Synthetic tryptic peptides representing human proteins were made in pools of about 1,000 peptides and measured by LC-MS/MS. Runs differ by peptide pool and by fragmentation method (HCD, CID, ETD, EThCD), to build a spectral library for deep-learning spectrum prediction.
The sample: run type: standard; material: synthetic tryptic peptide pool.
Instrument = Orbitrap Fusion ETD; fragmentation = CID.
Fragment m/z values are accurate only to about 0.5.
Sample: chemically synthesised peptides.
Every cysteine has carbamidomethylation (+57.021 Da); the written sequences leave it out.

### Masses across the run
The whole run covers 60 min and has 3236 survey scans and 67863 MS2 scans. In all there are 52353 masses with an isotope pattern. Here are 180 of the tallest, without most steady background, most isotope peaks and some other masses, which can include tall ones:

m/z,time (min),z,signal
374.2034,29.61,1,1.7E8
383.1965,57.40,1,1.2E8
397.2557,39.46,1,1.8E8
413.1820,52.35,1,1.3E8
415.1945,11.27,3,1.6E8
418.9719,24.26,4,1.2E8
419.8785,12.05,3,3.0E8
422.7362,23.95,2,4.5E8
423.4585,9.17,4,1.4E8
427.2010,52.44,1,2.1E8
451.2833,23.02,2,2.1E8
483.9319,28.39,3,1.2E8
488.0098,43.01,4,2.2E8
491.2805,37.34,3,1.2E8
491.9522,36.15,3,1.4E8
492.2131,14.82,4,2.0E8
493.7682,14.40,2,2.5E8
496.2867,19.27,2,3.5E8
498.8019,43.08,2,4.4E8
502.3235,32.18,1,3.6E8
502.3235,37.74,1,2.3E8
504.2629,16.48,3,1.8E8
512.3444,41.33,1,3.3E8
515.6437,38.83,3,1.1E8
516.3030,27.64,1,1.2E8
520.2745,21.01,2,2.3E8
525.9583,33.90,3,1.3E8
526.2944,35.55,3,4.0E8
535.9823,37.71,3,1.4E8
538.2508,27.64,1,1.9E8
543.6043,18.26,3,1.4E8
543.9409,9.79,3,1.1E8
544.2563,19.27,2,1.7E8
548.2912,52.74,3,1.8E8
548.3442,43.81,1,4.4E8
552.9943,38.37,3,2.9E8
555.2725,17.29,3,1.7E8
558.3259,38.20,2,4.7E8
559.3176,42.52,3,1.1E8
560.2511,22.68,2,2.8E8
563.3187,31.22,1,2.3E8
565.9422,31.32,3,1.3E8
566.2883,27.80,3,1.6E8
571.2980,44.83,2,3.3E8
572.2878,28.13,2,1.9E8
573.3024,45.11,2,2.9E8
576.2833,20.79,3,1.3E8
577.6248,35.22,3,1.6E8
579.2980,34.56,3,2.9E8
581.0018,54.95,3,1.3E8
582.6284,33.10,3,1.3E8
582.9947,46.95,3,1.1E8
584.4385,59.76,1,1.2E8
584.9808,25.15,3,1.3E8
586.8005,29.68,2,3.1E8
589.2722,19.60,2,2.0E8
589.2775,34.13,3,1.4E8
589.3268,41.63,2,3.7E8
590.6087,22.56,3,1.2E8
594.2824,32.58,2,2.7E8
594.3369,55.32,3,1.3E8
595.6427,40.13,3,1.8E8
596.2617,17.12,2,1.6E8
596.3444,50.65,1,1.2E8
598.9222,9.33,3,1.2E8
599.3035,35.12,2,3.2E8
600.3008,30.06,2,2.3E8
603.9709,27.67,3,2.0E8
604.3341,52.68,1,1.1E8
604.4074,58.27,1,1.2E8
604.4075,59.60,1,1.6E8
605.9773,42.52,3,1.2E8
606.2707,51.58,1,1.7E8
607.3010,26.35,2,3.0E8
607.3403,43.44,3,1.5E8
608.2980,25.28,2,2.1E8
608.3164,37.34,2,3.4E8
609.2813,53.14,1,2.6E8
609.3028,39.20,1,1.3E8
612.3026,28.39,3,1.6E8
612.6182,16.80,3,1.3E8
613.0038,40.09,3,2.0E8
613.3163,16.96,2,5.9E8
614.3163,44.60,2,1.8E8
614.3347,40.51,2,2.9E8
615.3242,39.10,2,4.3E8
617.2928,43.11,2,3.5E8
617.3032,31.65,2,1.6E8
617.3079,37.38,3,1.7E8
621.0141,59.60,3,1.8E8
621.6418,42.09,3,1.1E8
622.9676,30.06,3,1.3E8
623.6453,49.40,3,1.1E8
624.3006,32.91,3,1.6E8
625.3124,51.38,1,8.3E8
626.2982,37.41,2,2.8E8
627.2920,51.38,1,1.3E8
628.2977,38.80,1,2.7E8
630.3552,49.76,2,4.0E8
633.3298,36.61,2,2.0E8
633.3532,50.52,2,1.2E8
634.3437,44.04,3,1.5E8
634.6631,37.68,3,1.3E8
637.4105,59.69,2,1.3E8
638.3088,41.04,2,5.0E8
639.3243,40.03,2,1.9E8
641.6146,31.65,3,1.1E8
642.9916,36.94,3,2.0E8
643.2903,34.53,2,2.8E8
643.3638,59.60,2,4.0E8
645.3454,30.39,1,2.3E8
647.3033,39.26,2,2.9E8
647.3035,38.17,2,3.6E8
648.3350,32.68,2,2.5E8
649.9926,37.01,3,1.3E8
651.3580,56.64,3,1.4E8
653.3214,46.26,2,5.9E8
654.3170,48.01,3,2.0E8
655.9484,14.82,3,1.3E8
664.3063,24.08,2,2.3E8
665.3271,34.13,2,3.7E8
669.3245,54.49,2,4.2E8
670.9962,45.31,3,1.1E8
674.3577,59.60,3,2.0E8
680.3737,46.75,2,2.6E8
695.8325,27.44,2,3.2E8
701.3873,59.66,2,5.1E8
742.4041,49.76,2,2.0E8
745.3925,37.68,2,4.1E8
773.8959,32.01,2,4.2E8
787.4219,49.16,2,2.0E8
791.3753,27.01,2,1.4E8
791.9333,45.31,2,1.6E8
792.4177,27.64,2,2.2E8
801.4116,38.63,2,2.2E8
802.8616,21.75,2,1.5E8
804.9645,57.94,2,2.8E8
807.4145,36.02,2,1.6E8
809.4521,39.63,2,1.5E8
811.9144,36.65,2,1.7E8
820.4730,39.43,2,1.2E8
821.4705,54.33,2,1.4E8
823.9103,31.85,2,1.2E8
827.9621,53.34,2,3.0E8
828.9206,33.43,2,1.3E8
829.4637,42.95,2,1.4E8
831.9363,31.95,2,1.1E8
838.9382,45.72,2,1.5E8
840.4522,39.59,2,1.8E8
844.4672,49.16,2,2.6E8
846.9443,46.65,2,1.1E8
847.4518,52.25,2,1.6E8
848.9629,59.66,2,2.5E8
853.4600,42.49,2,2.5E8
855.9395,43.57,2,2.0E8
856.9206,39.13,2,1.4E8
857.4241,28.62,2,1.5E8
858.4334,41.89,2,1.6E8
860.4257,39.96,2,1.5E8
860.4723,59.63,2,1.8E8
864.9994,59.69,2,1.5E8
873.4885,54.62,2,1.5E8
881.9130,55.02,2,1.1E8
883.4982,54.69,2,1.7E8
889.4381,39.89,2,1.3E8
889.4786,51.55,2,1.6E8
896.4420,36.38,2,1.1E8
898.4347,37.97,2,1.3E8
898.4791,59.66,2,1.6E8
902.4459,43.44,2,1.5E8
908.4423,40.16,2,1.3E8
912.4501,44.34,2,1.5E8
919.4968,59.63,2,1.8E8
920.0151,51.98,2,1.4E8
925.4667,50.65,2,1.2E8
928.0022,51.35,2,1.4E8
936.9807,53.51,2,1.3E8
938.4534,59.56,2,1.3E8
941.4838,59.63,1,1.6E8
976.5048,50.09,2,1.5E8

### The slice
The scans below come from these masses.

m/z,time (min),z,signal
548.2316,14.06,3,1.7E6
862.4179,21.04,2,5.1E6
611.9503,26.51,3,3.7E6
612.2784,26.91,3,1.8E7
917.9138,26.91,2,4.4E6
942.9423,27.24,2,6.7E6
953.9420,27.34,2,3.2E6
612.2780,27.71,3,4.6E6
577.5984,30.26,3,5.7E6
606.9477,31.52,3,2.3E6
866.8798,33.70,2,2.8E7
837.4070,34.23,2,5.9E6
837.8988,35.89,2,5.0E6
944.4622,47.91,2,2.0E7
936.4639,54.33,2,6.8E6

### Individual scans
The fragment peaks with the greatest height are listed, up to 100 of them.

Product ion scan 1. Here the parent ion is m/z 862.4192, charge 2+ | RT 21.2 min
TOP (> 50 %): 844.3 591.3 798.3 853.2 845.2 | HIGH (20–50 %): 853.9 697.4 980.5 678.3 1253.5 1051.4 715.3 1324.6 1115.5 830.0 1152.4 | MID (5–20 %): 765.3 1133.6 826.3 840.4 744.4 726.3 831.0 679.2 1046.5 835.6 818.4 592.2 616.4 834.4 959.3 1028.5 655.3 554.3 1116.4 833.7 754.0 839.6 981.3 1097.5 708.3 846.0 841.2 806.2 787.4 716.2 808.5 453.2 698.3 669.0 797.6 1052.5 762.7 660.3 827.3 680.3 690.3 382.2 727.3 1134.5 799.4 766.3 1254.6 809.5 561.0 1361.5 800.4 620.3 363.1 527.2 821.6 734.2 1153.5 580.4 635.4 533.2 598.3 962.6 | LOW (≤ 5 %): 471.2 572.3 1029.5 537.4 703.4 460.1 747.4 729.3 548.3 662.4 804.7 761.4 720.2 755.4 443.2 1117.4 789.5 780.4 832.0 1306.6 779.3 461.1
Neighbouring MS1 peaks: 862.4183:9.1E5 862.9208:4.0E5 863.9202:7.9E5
Interpreted peaks:
  363.1 y3
  382.2 b4-H2O
  443.2 a5
  453.2 b5-H2O
  471.2 b5
  554.3 b6-H2O
  572.3 b6
  591.3 y5
  592.2 y5 iso1
  655.3 b7-H2O
  660.3 y6-H2O
  678.3 y6
  679.2 y6 iso1
  726.3 b8-H2O
  744.4 b8
  747.4 y7-H2O
  754.0 y15-H2O²⁺
  765.3 y7
  766.3 y7 iso1
  840.4 b9-H2O
  841.2 b9-H2O iso1
  853.2 precursor-H2O²⁺
  959.3 b10
  980.5 y9
  981.3 y9 iso1
  1028.5 b11-H2O
  1046.5 b11
  1051.4 y10
  1052.5 y10 iso1
  1115.5 b12-H2O
  1116.4 b12-H2O iso1
  1133.6 b12
  1152.4 y11
  1153.5 y11 iso1
  1253.5 y12
  1254.6 y12 iso1
  1306.6 y13-H2O
  1324.6 y13
  1361.5 b14
Ranked matches:
- AQTVATTANTSSPMSTR [0.99]

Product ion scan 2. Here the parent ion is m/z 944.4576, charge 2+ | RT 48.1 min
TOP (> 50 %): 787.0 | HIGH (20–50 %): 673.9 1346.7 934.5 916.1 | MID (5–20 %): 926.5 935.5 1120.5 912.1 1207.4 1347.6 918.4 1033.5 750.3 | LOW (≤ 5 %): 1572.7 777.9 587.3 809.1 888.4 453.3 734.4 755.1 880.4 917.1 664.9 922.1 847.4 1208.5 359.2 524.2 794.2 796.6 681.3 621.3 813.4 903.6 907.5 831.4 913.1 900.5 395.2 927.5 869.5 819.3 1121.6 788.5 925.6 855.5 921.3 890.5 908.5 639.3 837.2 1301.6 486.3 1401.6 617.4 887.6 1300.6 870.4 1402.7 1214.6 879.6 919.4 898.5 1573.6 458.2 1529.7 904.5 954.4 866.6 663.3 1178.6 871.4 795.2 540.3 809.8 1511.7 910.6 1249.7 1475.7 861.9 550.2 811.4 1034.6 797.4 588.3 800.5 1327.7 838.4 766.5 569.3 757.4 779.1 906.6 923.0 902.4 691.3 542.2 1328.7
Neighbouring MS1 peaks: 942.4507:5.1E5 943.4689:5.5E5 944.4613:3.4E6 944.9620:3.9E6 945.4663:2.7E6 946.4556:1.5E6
Interpreted peaks:
  359.2 y3
  524.2 b4-H2O
  587.3 y5
  588.3 y5 iso1
  621.3 b5-H2O
  664.9 y12-H2O²⁺
  673.9 y12²⁺
  734.4 y6
  750.3 b6-H2O
  777.9 y14-H2O²⁺
  787.0 y14²⁺
  847.4 y7
  926.5 a8
  934.5 y8
  1033.5 y9
  1034.6 y9 iso1
  1120.5 y10
  1121.6 y10 iso1
  1346.7 y12
  1347.6 y12 iso1
  1572.7 y14
  1573.6 y14 iso1
Ranked matches:
- EWPEPESVSLM[Oxidation]EVLAR [0.99]

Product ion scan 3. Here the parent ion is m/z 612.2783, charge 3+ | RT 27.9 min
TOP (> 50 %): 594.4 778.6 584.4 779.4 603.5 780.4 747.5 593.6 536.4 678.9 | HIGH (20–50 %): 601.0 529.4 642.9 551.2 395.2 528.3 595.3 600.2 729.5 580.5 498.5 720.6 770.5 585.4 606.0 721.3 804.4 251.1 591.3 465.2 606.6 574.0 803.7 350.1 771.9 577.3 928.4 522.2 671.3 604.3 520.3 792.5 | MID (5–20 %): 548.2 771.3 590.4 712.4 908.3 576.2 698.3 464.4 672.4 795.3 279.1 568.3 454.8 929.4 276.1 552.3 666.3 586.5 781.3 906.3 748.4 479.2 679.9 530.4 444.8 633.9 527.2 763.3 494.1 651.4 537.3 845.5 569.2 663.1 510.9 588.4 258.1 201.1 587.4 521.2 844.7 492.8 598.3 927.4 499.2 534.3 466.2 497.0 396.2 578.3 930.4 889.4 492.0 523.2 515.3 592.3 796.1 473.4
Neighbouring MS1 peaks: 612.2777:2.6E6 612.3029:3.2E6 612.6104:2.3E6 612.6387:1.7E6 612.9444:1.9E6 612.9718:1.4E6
Interpreted peaks:
  251.1 a2
  279.1 b2
  350.1 a3
  395.2 y3
  396.2 y3 iso1
  454.8 b7²⁺
  464.4 y8²⁺
  494.1 y4
  528.3 b8²⁺
  551.2 y5
  552.3 y5 iso1
  601.0 y10²⁺
  606.6 precursor-H2O³⁺
  642.9 b10²⁺
  651.4 y11²⁺
  666.3 y6
  671.3 b11²⁺
  721.3 b12²⁺
  729.5 y12²⁺
  795.3 b6
  796.1 b6 iso1
  908.3 b7
  927.4 y8
Ranked matches:
- DYVRTCIM[Oxidation]NN[Deamidated]GVGYR [0.98]

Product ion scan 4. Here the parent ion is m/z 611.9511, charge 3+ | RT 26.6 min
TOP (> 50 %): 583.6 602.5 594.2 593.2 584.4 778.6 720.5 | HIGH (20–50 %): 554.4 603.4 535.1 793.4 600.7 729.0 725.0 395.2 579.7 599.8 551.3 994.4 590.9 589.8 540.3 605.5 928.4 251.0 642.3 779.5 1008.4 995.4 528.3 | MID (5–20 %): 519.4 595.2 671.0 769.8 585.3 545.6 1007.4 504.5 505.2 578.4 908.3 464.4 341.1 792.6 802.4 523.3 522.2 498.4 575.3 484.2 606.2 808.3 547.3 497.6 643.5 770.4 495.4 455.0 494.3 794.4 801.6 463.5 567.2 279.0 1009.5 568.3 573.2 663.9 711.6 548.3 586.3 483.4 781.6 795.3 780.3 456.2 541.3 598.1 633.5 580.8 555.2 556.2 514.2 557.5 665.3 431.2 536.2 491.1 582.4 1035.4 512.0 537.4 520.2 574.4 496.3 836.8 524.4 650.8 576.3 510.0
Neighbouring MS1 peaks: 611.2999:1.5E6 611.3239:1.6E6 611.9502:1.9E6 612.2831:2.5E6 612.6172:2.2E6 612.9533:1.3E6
Against scan 3, this peptide measures about 0.98 Da lighter. Shared peaks include that scan's b7, b8²⁺, b11²⁺, y3, y4, y5, y10²⁺ and y12²⁺.
Interpreted peaks:
  279.0 b2
  395.2 y3
  494.3 y4
  528.3 b8²⁺
  551.3 y5
  600.7 y10²⁺
  650.8 y11²⁺
  665.3 y6
  671.0 b11²⁺
  720.5 b12²⁺
  729.0 y12²⁺
  778.6 y13²⁺
  908.3 b7
Ranked matches:
- DYVRTCIM[Oxidation]NNGVGYR [0.99]

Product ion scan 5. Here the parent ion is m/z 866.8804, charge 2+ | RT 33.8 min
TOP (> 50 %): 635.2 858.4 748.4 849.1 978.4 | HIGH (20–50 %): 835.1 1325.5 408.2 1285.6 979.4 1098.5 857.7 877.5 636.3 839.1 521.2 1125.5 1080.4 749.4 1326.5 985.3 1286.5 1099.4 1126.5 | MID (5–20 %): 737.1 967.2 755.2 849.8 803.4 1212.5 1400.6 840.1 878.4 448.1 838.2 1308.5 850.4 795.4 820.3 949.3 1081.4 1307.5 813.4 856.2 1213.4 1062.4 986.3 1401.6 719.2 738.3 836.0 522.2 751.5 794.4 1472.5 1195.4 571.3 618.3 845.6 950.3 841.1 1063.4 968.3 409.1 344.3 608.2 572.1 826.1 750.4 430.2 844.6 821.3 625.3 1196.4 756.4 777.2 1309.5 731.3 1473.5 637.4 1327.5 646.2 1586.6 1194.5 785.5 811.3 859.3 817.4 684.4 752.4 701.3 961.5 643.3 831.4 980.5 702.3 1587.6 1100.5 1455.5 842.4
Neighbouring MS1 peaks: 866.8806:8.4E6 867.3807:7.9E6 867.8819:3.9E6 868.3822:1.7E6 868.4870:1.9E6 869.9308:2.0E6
Interpreted peaks:
  408.2 y3
  409.1 y3 iso1
  448.1 b5
  521.2 y4
  522.2 y4 iso1
  608.2 b6
  618.3 y5-NH3
  635.2 y5
  636.3 y5 iso1
  643.3 y10²⁺
  731.3 y6-NH3
  748.4 y6
  749.4 y6 iso1
  751.5 y12²⁺
  755.2 b7
  756.4 b7 iso1
  838.2 b8-H2O
  856.2 b8
  857.7 precursor-H2O²⁺
  877.5 y7
  878.4 y7 iso1
  967.2 b9-H2O
  968.3 b9-H2O iso1
  978.4 y8
  979.4 y8 iso1
  985.3 b9
  986.3 b9 iso1
  1080.4 b10-H2O
  1081.4 b10-H2O iso1
  1098.5 b10
  1099.4 b10 iso1
  1125.5 y9
  1126.5 y9 iso1
  1194.5 b11-H2O
  1195.4 b11-NH3
  1196.4 b11-NH3 iso1
  1212.5 b11
  1213.4 b11 iso1
  1285.6 y10
  1286.5 y10 iso1
  1307.5 b12-H2O
  1308.5 b12-NH3
  1309.5 b12-NH3 iso1
  1325.5 b12
  1326.5 b12 iso1
  1400.6 y11
  1401.6 y11 iso1
  1455.5 b13-NH3
  1472.5 b13
  1473.5 b13 iso1
  1586.6 b14
  1587.6 b14 iso1
Ranked matches:
- SGSTDCFTELNIM[Oxidation]NK [0.99]

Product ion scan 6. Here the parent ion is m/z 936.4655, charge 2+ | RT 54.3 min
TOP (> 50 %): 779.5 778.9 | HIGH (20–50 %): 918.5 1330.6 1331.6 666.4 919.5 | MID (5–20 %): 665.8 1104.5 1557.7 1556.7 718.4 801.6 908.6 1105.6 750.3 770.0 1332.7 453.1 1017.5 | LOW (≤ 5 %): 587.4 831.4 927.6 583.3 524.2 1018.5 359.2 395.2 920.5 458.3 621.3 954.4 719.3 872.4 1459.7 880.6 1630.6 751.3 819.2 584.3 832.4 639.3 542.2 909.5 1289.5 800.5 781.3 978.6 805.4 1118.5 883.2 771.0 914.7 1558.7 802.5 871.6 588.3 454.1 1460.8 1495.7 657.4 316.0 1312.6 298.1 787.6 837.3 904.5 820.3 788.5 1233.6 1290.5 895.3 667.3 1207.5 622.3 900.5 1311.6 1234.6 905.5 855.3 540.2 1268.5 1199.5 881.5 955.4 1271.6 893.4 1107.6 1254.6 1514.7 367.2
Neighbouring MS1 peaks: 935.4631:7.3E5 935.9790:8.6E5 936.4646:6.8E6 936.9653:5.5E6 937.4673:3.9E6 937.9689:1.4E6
Against scan 2, the neutral mass is about 15.98 Da lighter. Shared peaks include that scan's y3 and y5. Moved by the same mass: scan 2's y6 to 718.4, y7 to 831.4, y8 to 918.5, y9 to 1017.5, y10 to 1104.5.
Interpreted peaks:
  359.2 y3
  395.2 b3-H2O
  458.3 y4
  524.2 b4-H2O
  587.4 y5
  588.3 y5 iso1
  621.3 b5-H2O
  622.3 b5-H2O iso1
  639.3 b5
  665.8 y12²⁺
  718.4 y6
  719.3 y6 iso1
  750.3 b6-H2O
  770.0 y14-H2O²⁺
  778.9 y14²⁺
  831.4 y7
  832.4 y7 iso1
  872.4 y15²⁺
  918.5 y8
  919.5 y8 iso1
  927.6 precursor-H2O²⁺
  954.4 b8
  955.4 b8 iso1
  1017.5 y9
  1018.5 y9 iso1
  1104.5 y10
  1105.6 y10 iso1
  1330.6 y12
  1331.6 y12 iso1
  1459.7 y13
  1460.8 y13 iso1
  1556.7 y14
  1557.7 y14 iso1
Ranked matches:
- EWPEPESVSLMEVLAR [0.99]

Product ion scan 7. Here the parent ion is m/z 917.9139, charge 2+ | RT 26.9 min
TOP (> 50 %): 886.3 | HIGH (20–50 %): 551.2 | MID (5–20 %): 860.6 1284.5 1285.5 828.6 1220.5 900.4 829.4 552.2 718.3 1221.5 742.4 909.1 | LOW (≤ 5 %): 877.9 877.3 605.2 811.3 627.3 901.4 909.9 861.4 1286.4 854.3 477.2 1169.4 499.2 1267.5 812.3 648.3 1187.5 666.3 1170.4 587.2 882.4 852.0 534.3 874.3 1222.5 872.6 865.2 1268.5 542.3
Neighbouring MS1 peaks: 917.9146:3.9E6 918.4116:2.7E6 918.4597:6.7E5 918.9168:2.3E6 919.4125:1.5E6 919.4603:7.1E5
Interpreted peaks:
  551.2 y5
  552.2 y5 iso1
  860.6 y14²⁺
  909.1 precursor-H2O²⁺
  1284.5 b10
  1285.5 b10 iso1
Ranked matches:
- DYVRTCIM[Oxidation]NN[Deamidated]GVGYR [0.90]

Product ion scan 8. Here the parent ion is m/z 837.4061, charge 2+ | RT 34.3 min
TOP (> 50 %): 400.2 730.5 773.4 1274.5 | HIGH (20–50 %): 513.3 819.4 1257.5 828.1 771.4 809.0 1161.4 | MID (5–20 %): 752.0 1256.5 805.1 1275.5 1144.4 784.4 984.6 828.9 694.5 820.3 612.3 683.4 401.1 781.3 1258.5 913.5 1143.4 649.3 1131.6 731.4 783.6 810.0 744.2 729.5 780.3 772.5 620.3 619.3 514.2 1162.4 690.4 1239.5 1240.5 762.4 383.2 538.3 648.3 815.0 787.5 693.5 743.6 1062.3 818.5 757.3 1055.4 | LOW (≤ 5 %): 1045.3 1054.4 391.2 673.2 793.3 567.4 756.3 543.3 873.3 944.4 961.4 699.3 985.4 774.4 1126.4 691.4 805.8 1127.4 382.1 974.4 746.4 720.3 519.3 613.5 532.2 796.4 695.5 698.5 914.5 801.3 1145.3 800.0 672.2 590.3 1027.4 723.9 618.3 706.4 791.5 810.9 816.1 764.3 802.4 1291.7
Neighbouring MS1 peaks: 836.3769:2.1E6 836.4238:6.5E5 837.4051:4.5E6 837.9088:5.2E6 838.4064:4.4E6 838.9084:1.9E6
Interpreted peaks:
  400.2 y4
  401.1 y4 iso1
  513.3 y5
  514.2 y5 iso1
  543.3 b5
  612.3 y6
  613.5 y6 iso1
  672.2 b6-H2O
  673.2 b6-NH3
  683.4 y7
  694.5 y13-H2O²⁺
  744.2 b7-NH3
  752.0 y14²⁺
  771.4 y15-H2O²⁺
  784.4 y8
  873.3 b8-NH3
  913.5 y9
  914.5 y9 iso1
  974.4 b9-NH3
  984.6 y10
  985.4 y10 iso1
  1045.3 b10-NH3
  1062.3 b10
  1131.6 y11
  1143.4 b11-H2O
  1144.4 b11-NH3
  1145.3 b11-NH3 iso1
  1161.4 b11
  1162.4 b11 iso1
  1256.5 b12-H2O
  1257.5 b12-NH3
  1258.5 b12-NH3 iso1
  1274.5 b12
  1275.5 b12 iso1
  1291.7 y12
Ranked matches:
- NGPNCFAETAVIPAGR [0.99]

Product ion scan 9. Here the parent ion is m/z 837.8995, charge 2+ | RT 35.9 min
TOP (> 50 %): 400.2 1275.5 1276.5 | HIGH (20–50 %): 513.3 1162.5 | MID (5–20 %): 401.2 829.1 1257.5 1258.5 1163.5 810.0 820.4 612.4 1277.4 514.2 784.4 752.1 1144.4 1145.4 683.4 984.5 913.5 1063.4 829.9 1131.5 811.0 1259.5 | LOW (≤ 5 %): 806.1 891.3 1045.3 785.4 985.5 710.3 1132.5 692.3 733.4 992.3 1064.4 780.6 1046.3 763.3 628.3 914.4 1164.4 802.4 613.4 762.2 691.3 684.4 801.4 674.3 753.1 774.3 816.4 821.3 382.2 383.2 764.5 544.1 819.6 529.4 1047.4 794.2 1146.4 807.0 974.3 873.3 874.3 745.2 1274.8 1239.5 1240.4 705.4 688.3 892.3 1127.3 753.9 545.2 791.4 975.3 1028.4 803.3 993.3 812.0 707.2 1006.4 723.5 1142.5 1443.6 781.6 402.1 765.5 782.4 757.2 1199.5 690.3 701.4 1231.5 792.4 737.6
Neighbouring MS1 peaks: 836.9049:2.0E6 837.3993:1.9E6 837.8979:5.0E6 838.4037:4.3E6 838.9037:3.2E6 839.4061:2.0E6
Relative to scan 8, this peptide measures about 0.99 Da heavier. Shared peaks include that scan's y5, y6, y7, y8, y9, y10, y11 and y14²⁺.
Interpreted peaks:
  382.2 y4-H2O
  400.2 y4
  401.2 y4 iso1
  513.3 y5
  514.2 y5 iso1
  544.1 b5
  612.4 y6
  613.4 y6 iso1
  674.3 b6-NH3
  683.4 y7
  684.4 y7 iso1
  691.3 b6
  745.2 b7-NH3
  752.1 y14²⁺
  762.2 b7
  784.4 y8
  785.4 y8 iso1
  829.1 precursor-H2O²⁺
  873.3 b8-H2O
  891.3 b8
  892.3 b8 iso1
  913.5 y9
  914.4 y9 iso1
  974.3 b9-H2O
  984.5 y10
  985.5 y10 iso1
  992.3 b9
  993.3 b9 iso1
  1045.3 b10-H2O
  1063.4 b10
  1064.4 b10 iso1
  1131.5 y11
  1132.5 y11 iso1
  1144.4 b11-H2O
  1162.5 b11
  1163.5 b11 iso1
  1257.5 b12-H2O
  1275.5 b12
  1276.5 b12 iso1
  1443.6 b14
Ranked matches:
- N[Deamidated]GPNCFAETAVIPAGR [0.75]
- NGPN[Deamidated]CFAETAVIPAGR [0.20]
These differ only in where the modification sits.

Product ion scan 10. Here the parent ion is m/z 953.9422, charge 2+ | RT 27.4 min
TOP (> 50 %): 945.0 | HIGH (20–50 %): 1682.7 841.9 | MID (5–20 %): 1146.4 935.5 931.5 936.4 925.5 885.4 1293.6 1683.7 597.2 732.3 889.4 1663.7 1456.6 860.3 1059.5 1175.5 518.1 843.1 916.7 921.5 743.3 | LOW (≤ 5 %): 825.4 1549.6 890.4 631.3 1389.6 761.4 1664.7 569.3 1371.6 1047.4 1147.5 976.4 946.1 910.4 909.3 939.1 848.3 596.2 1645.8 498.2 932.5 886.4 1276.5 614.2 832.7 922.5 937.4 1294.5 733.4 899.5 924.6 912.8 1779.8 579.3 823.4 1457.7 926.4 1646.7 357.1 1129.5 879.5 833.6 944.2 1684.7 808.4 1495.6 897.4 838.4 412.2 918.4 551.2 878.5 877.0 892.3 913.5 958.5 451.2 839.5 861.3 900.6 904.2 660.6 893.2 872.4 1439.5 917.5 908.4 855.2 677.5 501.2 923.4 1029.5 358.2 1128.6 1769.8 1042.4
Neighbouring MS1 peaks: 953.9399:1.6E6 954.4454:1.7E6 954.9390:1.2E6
Interpreted peaks:
  518.1 y4
  596.2 b5-H2O
  597.2 b5-NH3
  631.3 y5
  732.3 y6
  743.3 b6-H2O
  761.4 b6
  841.9 y14²⁺
  848.3 b7
  860.3 y7
  861.3 y7 iso1
  885.4 y15²⁺
  931.5 y8
  932.5 y8 iso1
  945.0 precursor-H2O²⁺
  976.4 b8
  1047.4 b9
  1059.5 y9
  1129.5 y10-NH3
  1146.4 y10
  1175.5 b10
  1293.6 y11
  1294.5 y11 iso1
  1371.6 b12-H2O
  1389.6 b12
  1456.6 y12
  1457.7 y12 iso1
  1549.6 b13
  1645.8 b14-H2O
  1663.7 b14
  1682.7 y14
  1683.7 y14 iso1
Ranked matches:
- HSPEYFSQAQTLCNPK [0.99]

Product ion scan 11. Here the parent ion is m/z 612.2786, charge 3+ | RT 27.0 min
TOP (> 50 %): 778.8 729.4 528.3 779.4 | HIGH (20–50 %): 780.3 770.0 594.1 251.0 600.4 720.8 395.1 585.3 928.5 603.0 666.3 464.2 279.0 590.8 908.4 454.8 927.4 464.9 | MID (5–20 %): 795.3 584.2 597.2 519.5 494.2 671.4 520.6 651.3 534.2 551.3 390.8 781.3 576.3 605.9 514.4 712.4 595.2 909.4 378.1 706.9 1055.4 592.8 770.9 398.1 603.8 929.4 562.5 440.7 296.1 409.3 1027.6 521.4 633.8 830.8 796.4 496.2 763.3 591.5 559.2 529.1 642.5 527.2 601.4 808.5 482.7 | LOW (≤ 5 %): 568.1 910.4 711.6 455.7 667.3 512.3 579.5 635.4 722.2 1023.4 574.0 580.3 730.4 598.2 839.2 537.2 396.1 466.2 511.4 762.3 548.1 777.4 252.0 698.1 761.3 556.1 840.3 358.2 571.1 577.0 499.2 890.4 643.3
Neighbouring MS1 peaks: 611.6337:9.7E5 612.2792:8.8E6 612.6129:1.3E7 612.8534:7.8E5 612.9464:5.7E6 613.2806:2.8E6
Same precursor as scan 3. Recurring here: scan 3's y3, y4, y5, y6, y8, y8²⁺, y11²⁺ and y12²⁺.
Interpreted peaks:
  251.0 a2
  279.0 b2
  378.1 b3
  390.8 y7²⁺
  395.1 y3
  396.1 y3 iso1
  454.8 b7²⁺
  464.2 y8²⁺
  494.2 y4
  528.3 b8²⁺
  534.2 b4
  551.3 y5
  576.3 b9-H2O²⁺
  585.3 b9²⁺
  600.4 y10²⁺
  635.4 b5
  651.3 y11²⁺
  666.3 y6
  667.3 y6 iso1
  671.4 b11²⁺
  720.8 b12²⁺
  729.4 y12²⁺
  778.8 y13²⁺
  795.3 b6
  796.4 b6 iso1
  830.8 b14²⁺
  890.4 b7-H2O
  908.4 b7
  909.4 b7 iso1
  927.4 y8
  1055.4 b8
Ranked matches:
- DYVRTCIM[Oxidation]NN[Deamidated]GVGYR [0.99]

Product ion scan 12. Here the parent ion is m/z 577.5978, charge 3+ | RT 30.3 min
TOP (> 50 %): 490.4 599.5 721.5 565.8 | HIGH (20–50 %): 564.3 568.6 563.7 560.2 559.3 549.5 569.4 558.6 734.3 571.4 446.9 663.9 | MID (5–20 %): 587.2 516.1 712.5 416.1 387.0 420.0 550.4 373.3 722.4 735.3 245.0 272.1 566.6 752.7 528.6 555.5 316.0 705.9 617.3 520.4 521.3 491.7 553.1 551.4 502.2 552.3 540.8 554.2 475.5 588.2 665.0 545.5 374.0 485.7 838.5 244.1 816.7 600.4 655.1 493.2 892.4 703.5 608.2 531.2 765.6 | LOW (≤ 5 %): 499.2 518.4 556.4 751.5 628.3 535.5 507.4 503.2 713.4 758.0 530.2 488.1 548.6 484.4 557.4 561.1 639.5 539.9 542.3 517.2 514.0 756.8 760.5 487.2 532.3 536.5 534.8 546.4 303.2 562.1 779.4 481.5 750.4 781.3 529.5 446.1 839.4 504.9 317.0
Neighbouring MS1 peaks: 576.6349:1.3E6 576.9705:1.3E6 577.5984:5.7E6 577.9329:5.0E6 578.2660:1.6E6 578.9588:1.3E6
Interpreted peaks:
  272.1 b2-H2O
  303.2 y2
  373.3 y6²⁺
  387.0 b3-H2O
  416.1 y3
  446.9 y7²⁺
  490.4 y8²⁺
  516.1 b4-H2O
  517.2 b4-H2O iso1
  563.7 y9²⁺
  587.2 b5-H2O
  588.2 b5-H2O iso1
  599.5 y10²⁺
  617.3 y5
  663.9 y11²⁺
  705.9 b12-H2O²⁺
  721.5 y12²⁺
  734.3 b6-H2O
  735.3 b6-H2O iso1
  892.4 y7
Ranked matches:
- ECDEAFSFKSNLQR [0.99]

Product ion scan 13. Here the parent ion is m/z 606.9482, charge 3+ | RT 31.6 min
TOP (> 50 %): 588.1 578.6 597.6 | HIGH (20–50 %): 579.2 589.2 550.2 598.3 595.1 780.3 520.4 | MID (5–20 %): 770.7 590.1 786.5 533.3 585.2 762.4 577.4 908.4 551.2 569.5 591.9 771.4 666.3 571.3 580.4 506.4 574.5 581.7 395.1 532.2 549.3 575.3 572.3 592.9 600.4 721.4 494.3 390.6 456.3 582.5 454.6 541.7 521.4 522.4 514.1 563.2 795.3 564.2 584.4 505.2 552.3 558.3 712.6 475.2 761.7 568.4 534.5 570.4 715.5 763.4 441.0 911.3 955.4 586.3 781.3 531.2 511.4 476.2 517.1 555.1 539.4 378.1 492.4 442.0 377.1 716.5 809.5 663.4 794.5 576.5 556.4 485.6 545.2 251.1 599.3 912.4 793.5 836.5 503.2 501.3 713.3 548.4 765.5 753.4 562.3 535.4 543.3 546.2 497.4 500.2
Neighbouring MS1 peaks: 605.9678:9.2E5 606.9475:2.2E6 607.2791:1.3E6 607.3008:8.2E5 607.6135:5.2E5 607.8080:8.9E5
Relative to scan 3, this peptide measures about 15.99 Da lighter. Recurring here: scan 3's b6, b7, b7²⁺, y3, y4 and y6. Shifted by that mass, divided by the ion's charge: scan 3's b8²⁺ to 520.4, y8 to 911.3, y8²⁺ to 456.3, y12²⁺ to 721.4.
Interpreted peaks:
  251.1 a2
  390.6 y7²⁺
  395.1 y3
  454.6 b7²⁺
  456.3 y8²⁺
  494.3 y4
  520.4 b8²⁺
  533.3 y5-H2O
  577.4 b9²⁺
  666.3 y6
  721.4 y12²⁺
  780.3 y7
  781.3 y7 iso1
  795.3 b6
  908.4 b7
  911.3 y8
Ranked matches:
- DYVRTCIMNN[Deamidated]GVGYR [0.98]

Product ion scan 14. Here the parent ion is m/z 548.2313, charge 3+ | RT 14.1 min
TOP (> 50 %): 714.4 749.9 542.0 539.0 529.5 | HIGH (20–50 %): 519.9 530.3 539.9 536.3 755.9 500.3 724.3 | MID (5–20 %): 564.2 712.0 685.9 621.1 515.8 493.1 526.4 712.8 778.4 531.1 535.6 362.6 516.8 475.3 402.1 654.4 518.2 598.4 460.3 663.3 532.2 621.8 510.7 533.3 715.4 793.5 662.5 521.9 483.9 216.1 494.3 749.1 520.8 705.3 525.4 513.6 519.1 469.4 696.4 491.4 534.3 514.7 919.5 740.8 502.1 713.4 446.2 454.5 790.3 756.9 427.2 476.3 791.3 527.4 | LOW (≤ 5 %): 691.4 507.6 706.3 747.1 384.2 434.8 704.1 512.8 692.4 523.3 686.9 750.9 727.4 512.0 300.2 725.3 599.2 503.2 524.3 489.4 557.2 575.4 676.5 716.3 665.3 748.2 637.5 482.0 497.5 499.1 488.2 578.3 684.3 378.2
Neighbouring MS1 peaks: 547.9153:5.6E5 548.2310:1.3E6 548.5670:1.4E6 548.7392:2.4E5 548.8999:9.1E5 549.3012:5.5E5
Interpreted peaks:
  216.1 b3
  362.6 y6²⁺
  378.2 y3
  402.1 b5
  460.3 b9²⁺
  475.3 y4-H2O
  493.1 y4
  564.2 y5
  685.9 y11²⁺
  714.4 y12²⁺
  724.3 y6
  725.3 y6 iso1
  749.9 y13²⁺
  778.4 y14²⁺
  919.5 b9
Ranked matches:
- SGAGEKPYECADCAK [0.99]

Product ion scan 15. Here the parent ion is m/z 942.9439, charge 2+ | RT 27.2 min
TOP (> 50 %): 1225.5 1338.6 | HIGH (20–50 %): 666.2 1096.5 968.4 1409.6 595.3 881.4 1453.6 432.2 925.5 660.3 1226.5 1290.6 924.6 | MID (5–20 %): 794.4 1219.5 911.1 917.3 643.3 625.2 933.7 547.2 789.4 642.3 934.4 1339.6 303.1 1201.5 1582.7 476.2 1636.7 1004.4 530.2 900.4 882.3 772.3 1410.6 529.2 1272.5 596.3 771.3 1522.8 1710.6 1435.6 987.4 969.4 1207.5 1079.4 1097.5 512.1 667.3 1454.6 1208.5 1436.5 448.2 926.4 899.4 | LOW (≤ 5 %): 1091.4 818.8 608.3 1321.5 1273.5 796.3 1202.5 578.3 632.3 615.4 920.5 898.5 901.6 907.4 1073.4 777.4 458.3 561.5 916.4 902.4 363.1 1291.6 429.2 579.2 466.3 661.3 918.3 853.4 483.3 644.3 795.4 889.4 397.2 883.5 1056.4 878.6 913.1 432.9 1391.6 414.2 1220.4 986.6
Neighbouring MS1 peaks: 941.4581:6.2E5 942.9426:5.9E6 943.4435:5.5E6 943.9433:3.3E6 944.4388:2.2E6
Interpreted peaks:
  303.1 y2
  363.1 b3
  414.2 y3-H2O
  432.2 y3
  448.2 a4
  458.3 b4-H2O
  476.2 b4
  529.2 b5-H2O
  530.2 b5-NH3
  547.2 b5
  578.3 y4-NH3
  595.3 y4
  596.3 y4 iso1
  632.3 a6
  642.3 b6-H2O
  643.3 b6-NH3
  644.3 b6-NH3 iso1
  660.3 b6
  661.3 b6 iso1
  666.2 y5
  667.3 y5 iso1
  771.3 b7-H2O
  772.3 b7-NH3
  777.4 y6-NH3
  789.4 b7
  794.4 y6
  795.4 y6 iso1
  818.8 y14²⁺
  881.4 y7
  882.3 y7 iso1
  889.4 a8
  899.4 b8-H2O
  900.4 b8-NH3
  917.3 b8
  918.3 b8 iso1
  933.7 precursor-H2O²⁺
  968.4 y8
  969.4 y8 iso1
  986.6 b9-H2O
  987.4 b9-NH3
  1004.4 b9
  1073.4 b10-H2O
  1079.4 y9-NH3
  1091.4 b10
  1096.5 y9
  1097.5 y9 iso1
  1201.5 b11-H2O
  1207.5 y10-H2O
  1219.5 b11
  1220.4 b11 iso1
  1225.5 y10
  1226.5 y10 iso1
  1272.5 b12-H2O
  1290.6 b12
  1291.6 b12 iso1
  1321.5 y11-NH3
  1338.6 y11
  1339.6 y11 iso1
  1391.6 y12-H2O
  1409.6 y12
  1410.6 y12 iso1
  1435.6 b13-H2O
  1453.6 b13
  1454.6 b13 iso1
  1522.8 y13
  1582.7 b14
  1636.7 y14
  1710.6 b15
Ranked matches:
- TM[Oxidation]NLAIEQSSQAYEQR [0.99]

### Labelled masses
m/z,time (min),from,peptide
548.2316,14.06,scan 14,SGAGEKPYECADCAK
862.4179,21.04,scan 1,AQTVATTANTSSPMSTR
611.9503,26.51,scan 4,DYVRTCIM[Oxidation]NNGVGYR
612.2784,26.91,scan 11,DYVRTCIM[Oxidation]NN[Deamidated]GVGYR
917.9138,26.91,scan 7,DYVRTCIM[Oxidation]NN[Deamidated]GVGYR
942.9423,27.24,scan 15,TM[Oxidation]NLAIEQSSQAYEQR
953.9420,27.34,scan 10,HSPEYFSQAQTLCNPK
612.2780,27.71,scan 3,DYVRTCIM[Oxidation]NN[Deamidated]GVGYR
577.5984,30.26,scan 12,ECDEAFSFKSNLQR
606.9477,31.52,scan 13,DYVRTCIMNN[Deamidated]GVGYR
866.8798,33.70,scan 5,SGSTDCFTELNIM[Oxidation]NK
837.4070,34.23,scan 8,NGPNCFAETAVIPAGR
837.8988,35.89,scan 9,N[Deamidated]GPNCFAETAVIPAGR (site uncertain)
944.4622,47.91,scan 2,EWPEPESVSLM[Oxidation]EVLAR
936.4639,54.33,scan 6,EWPEPESVSLMEVLAR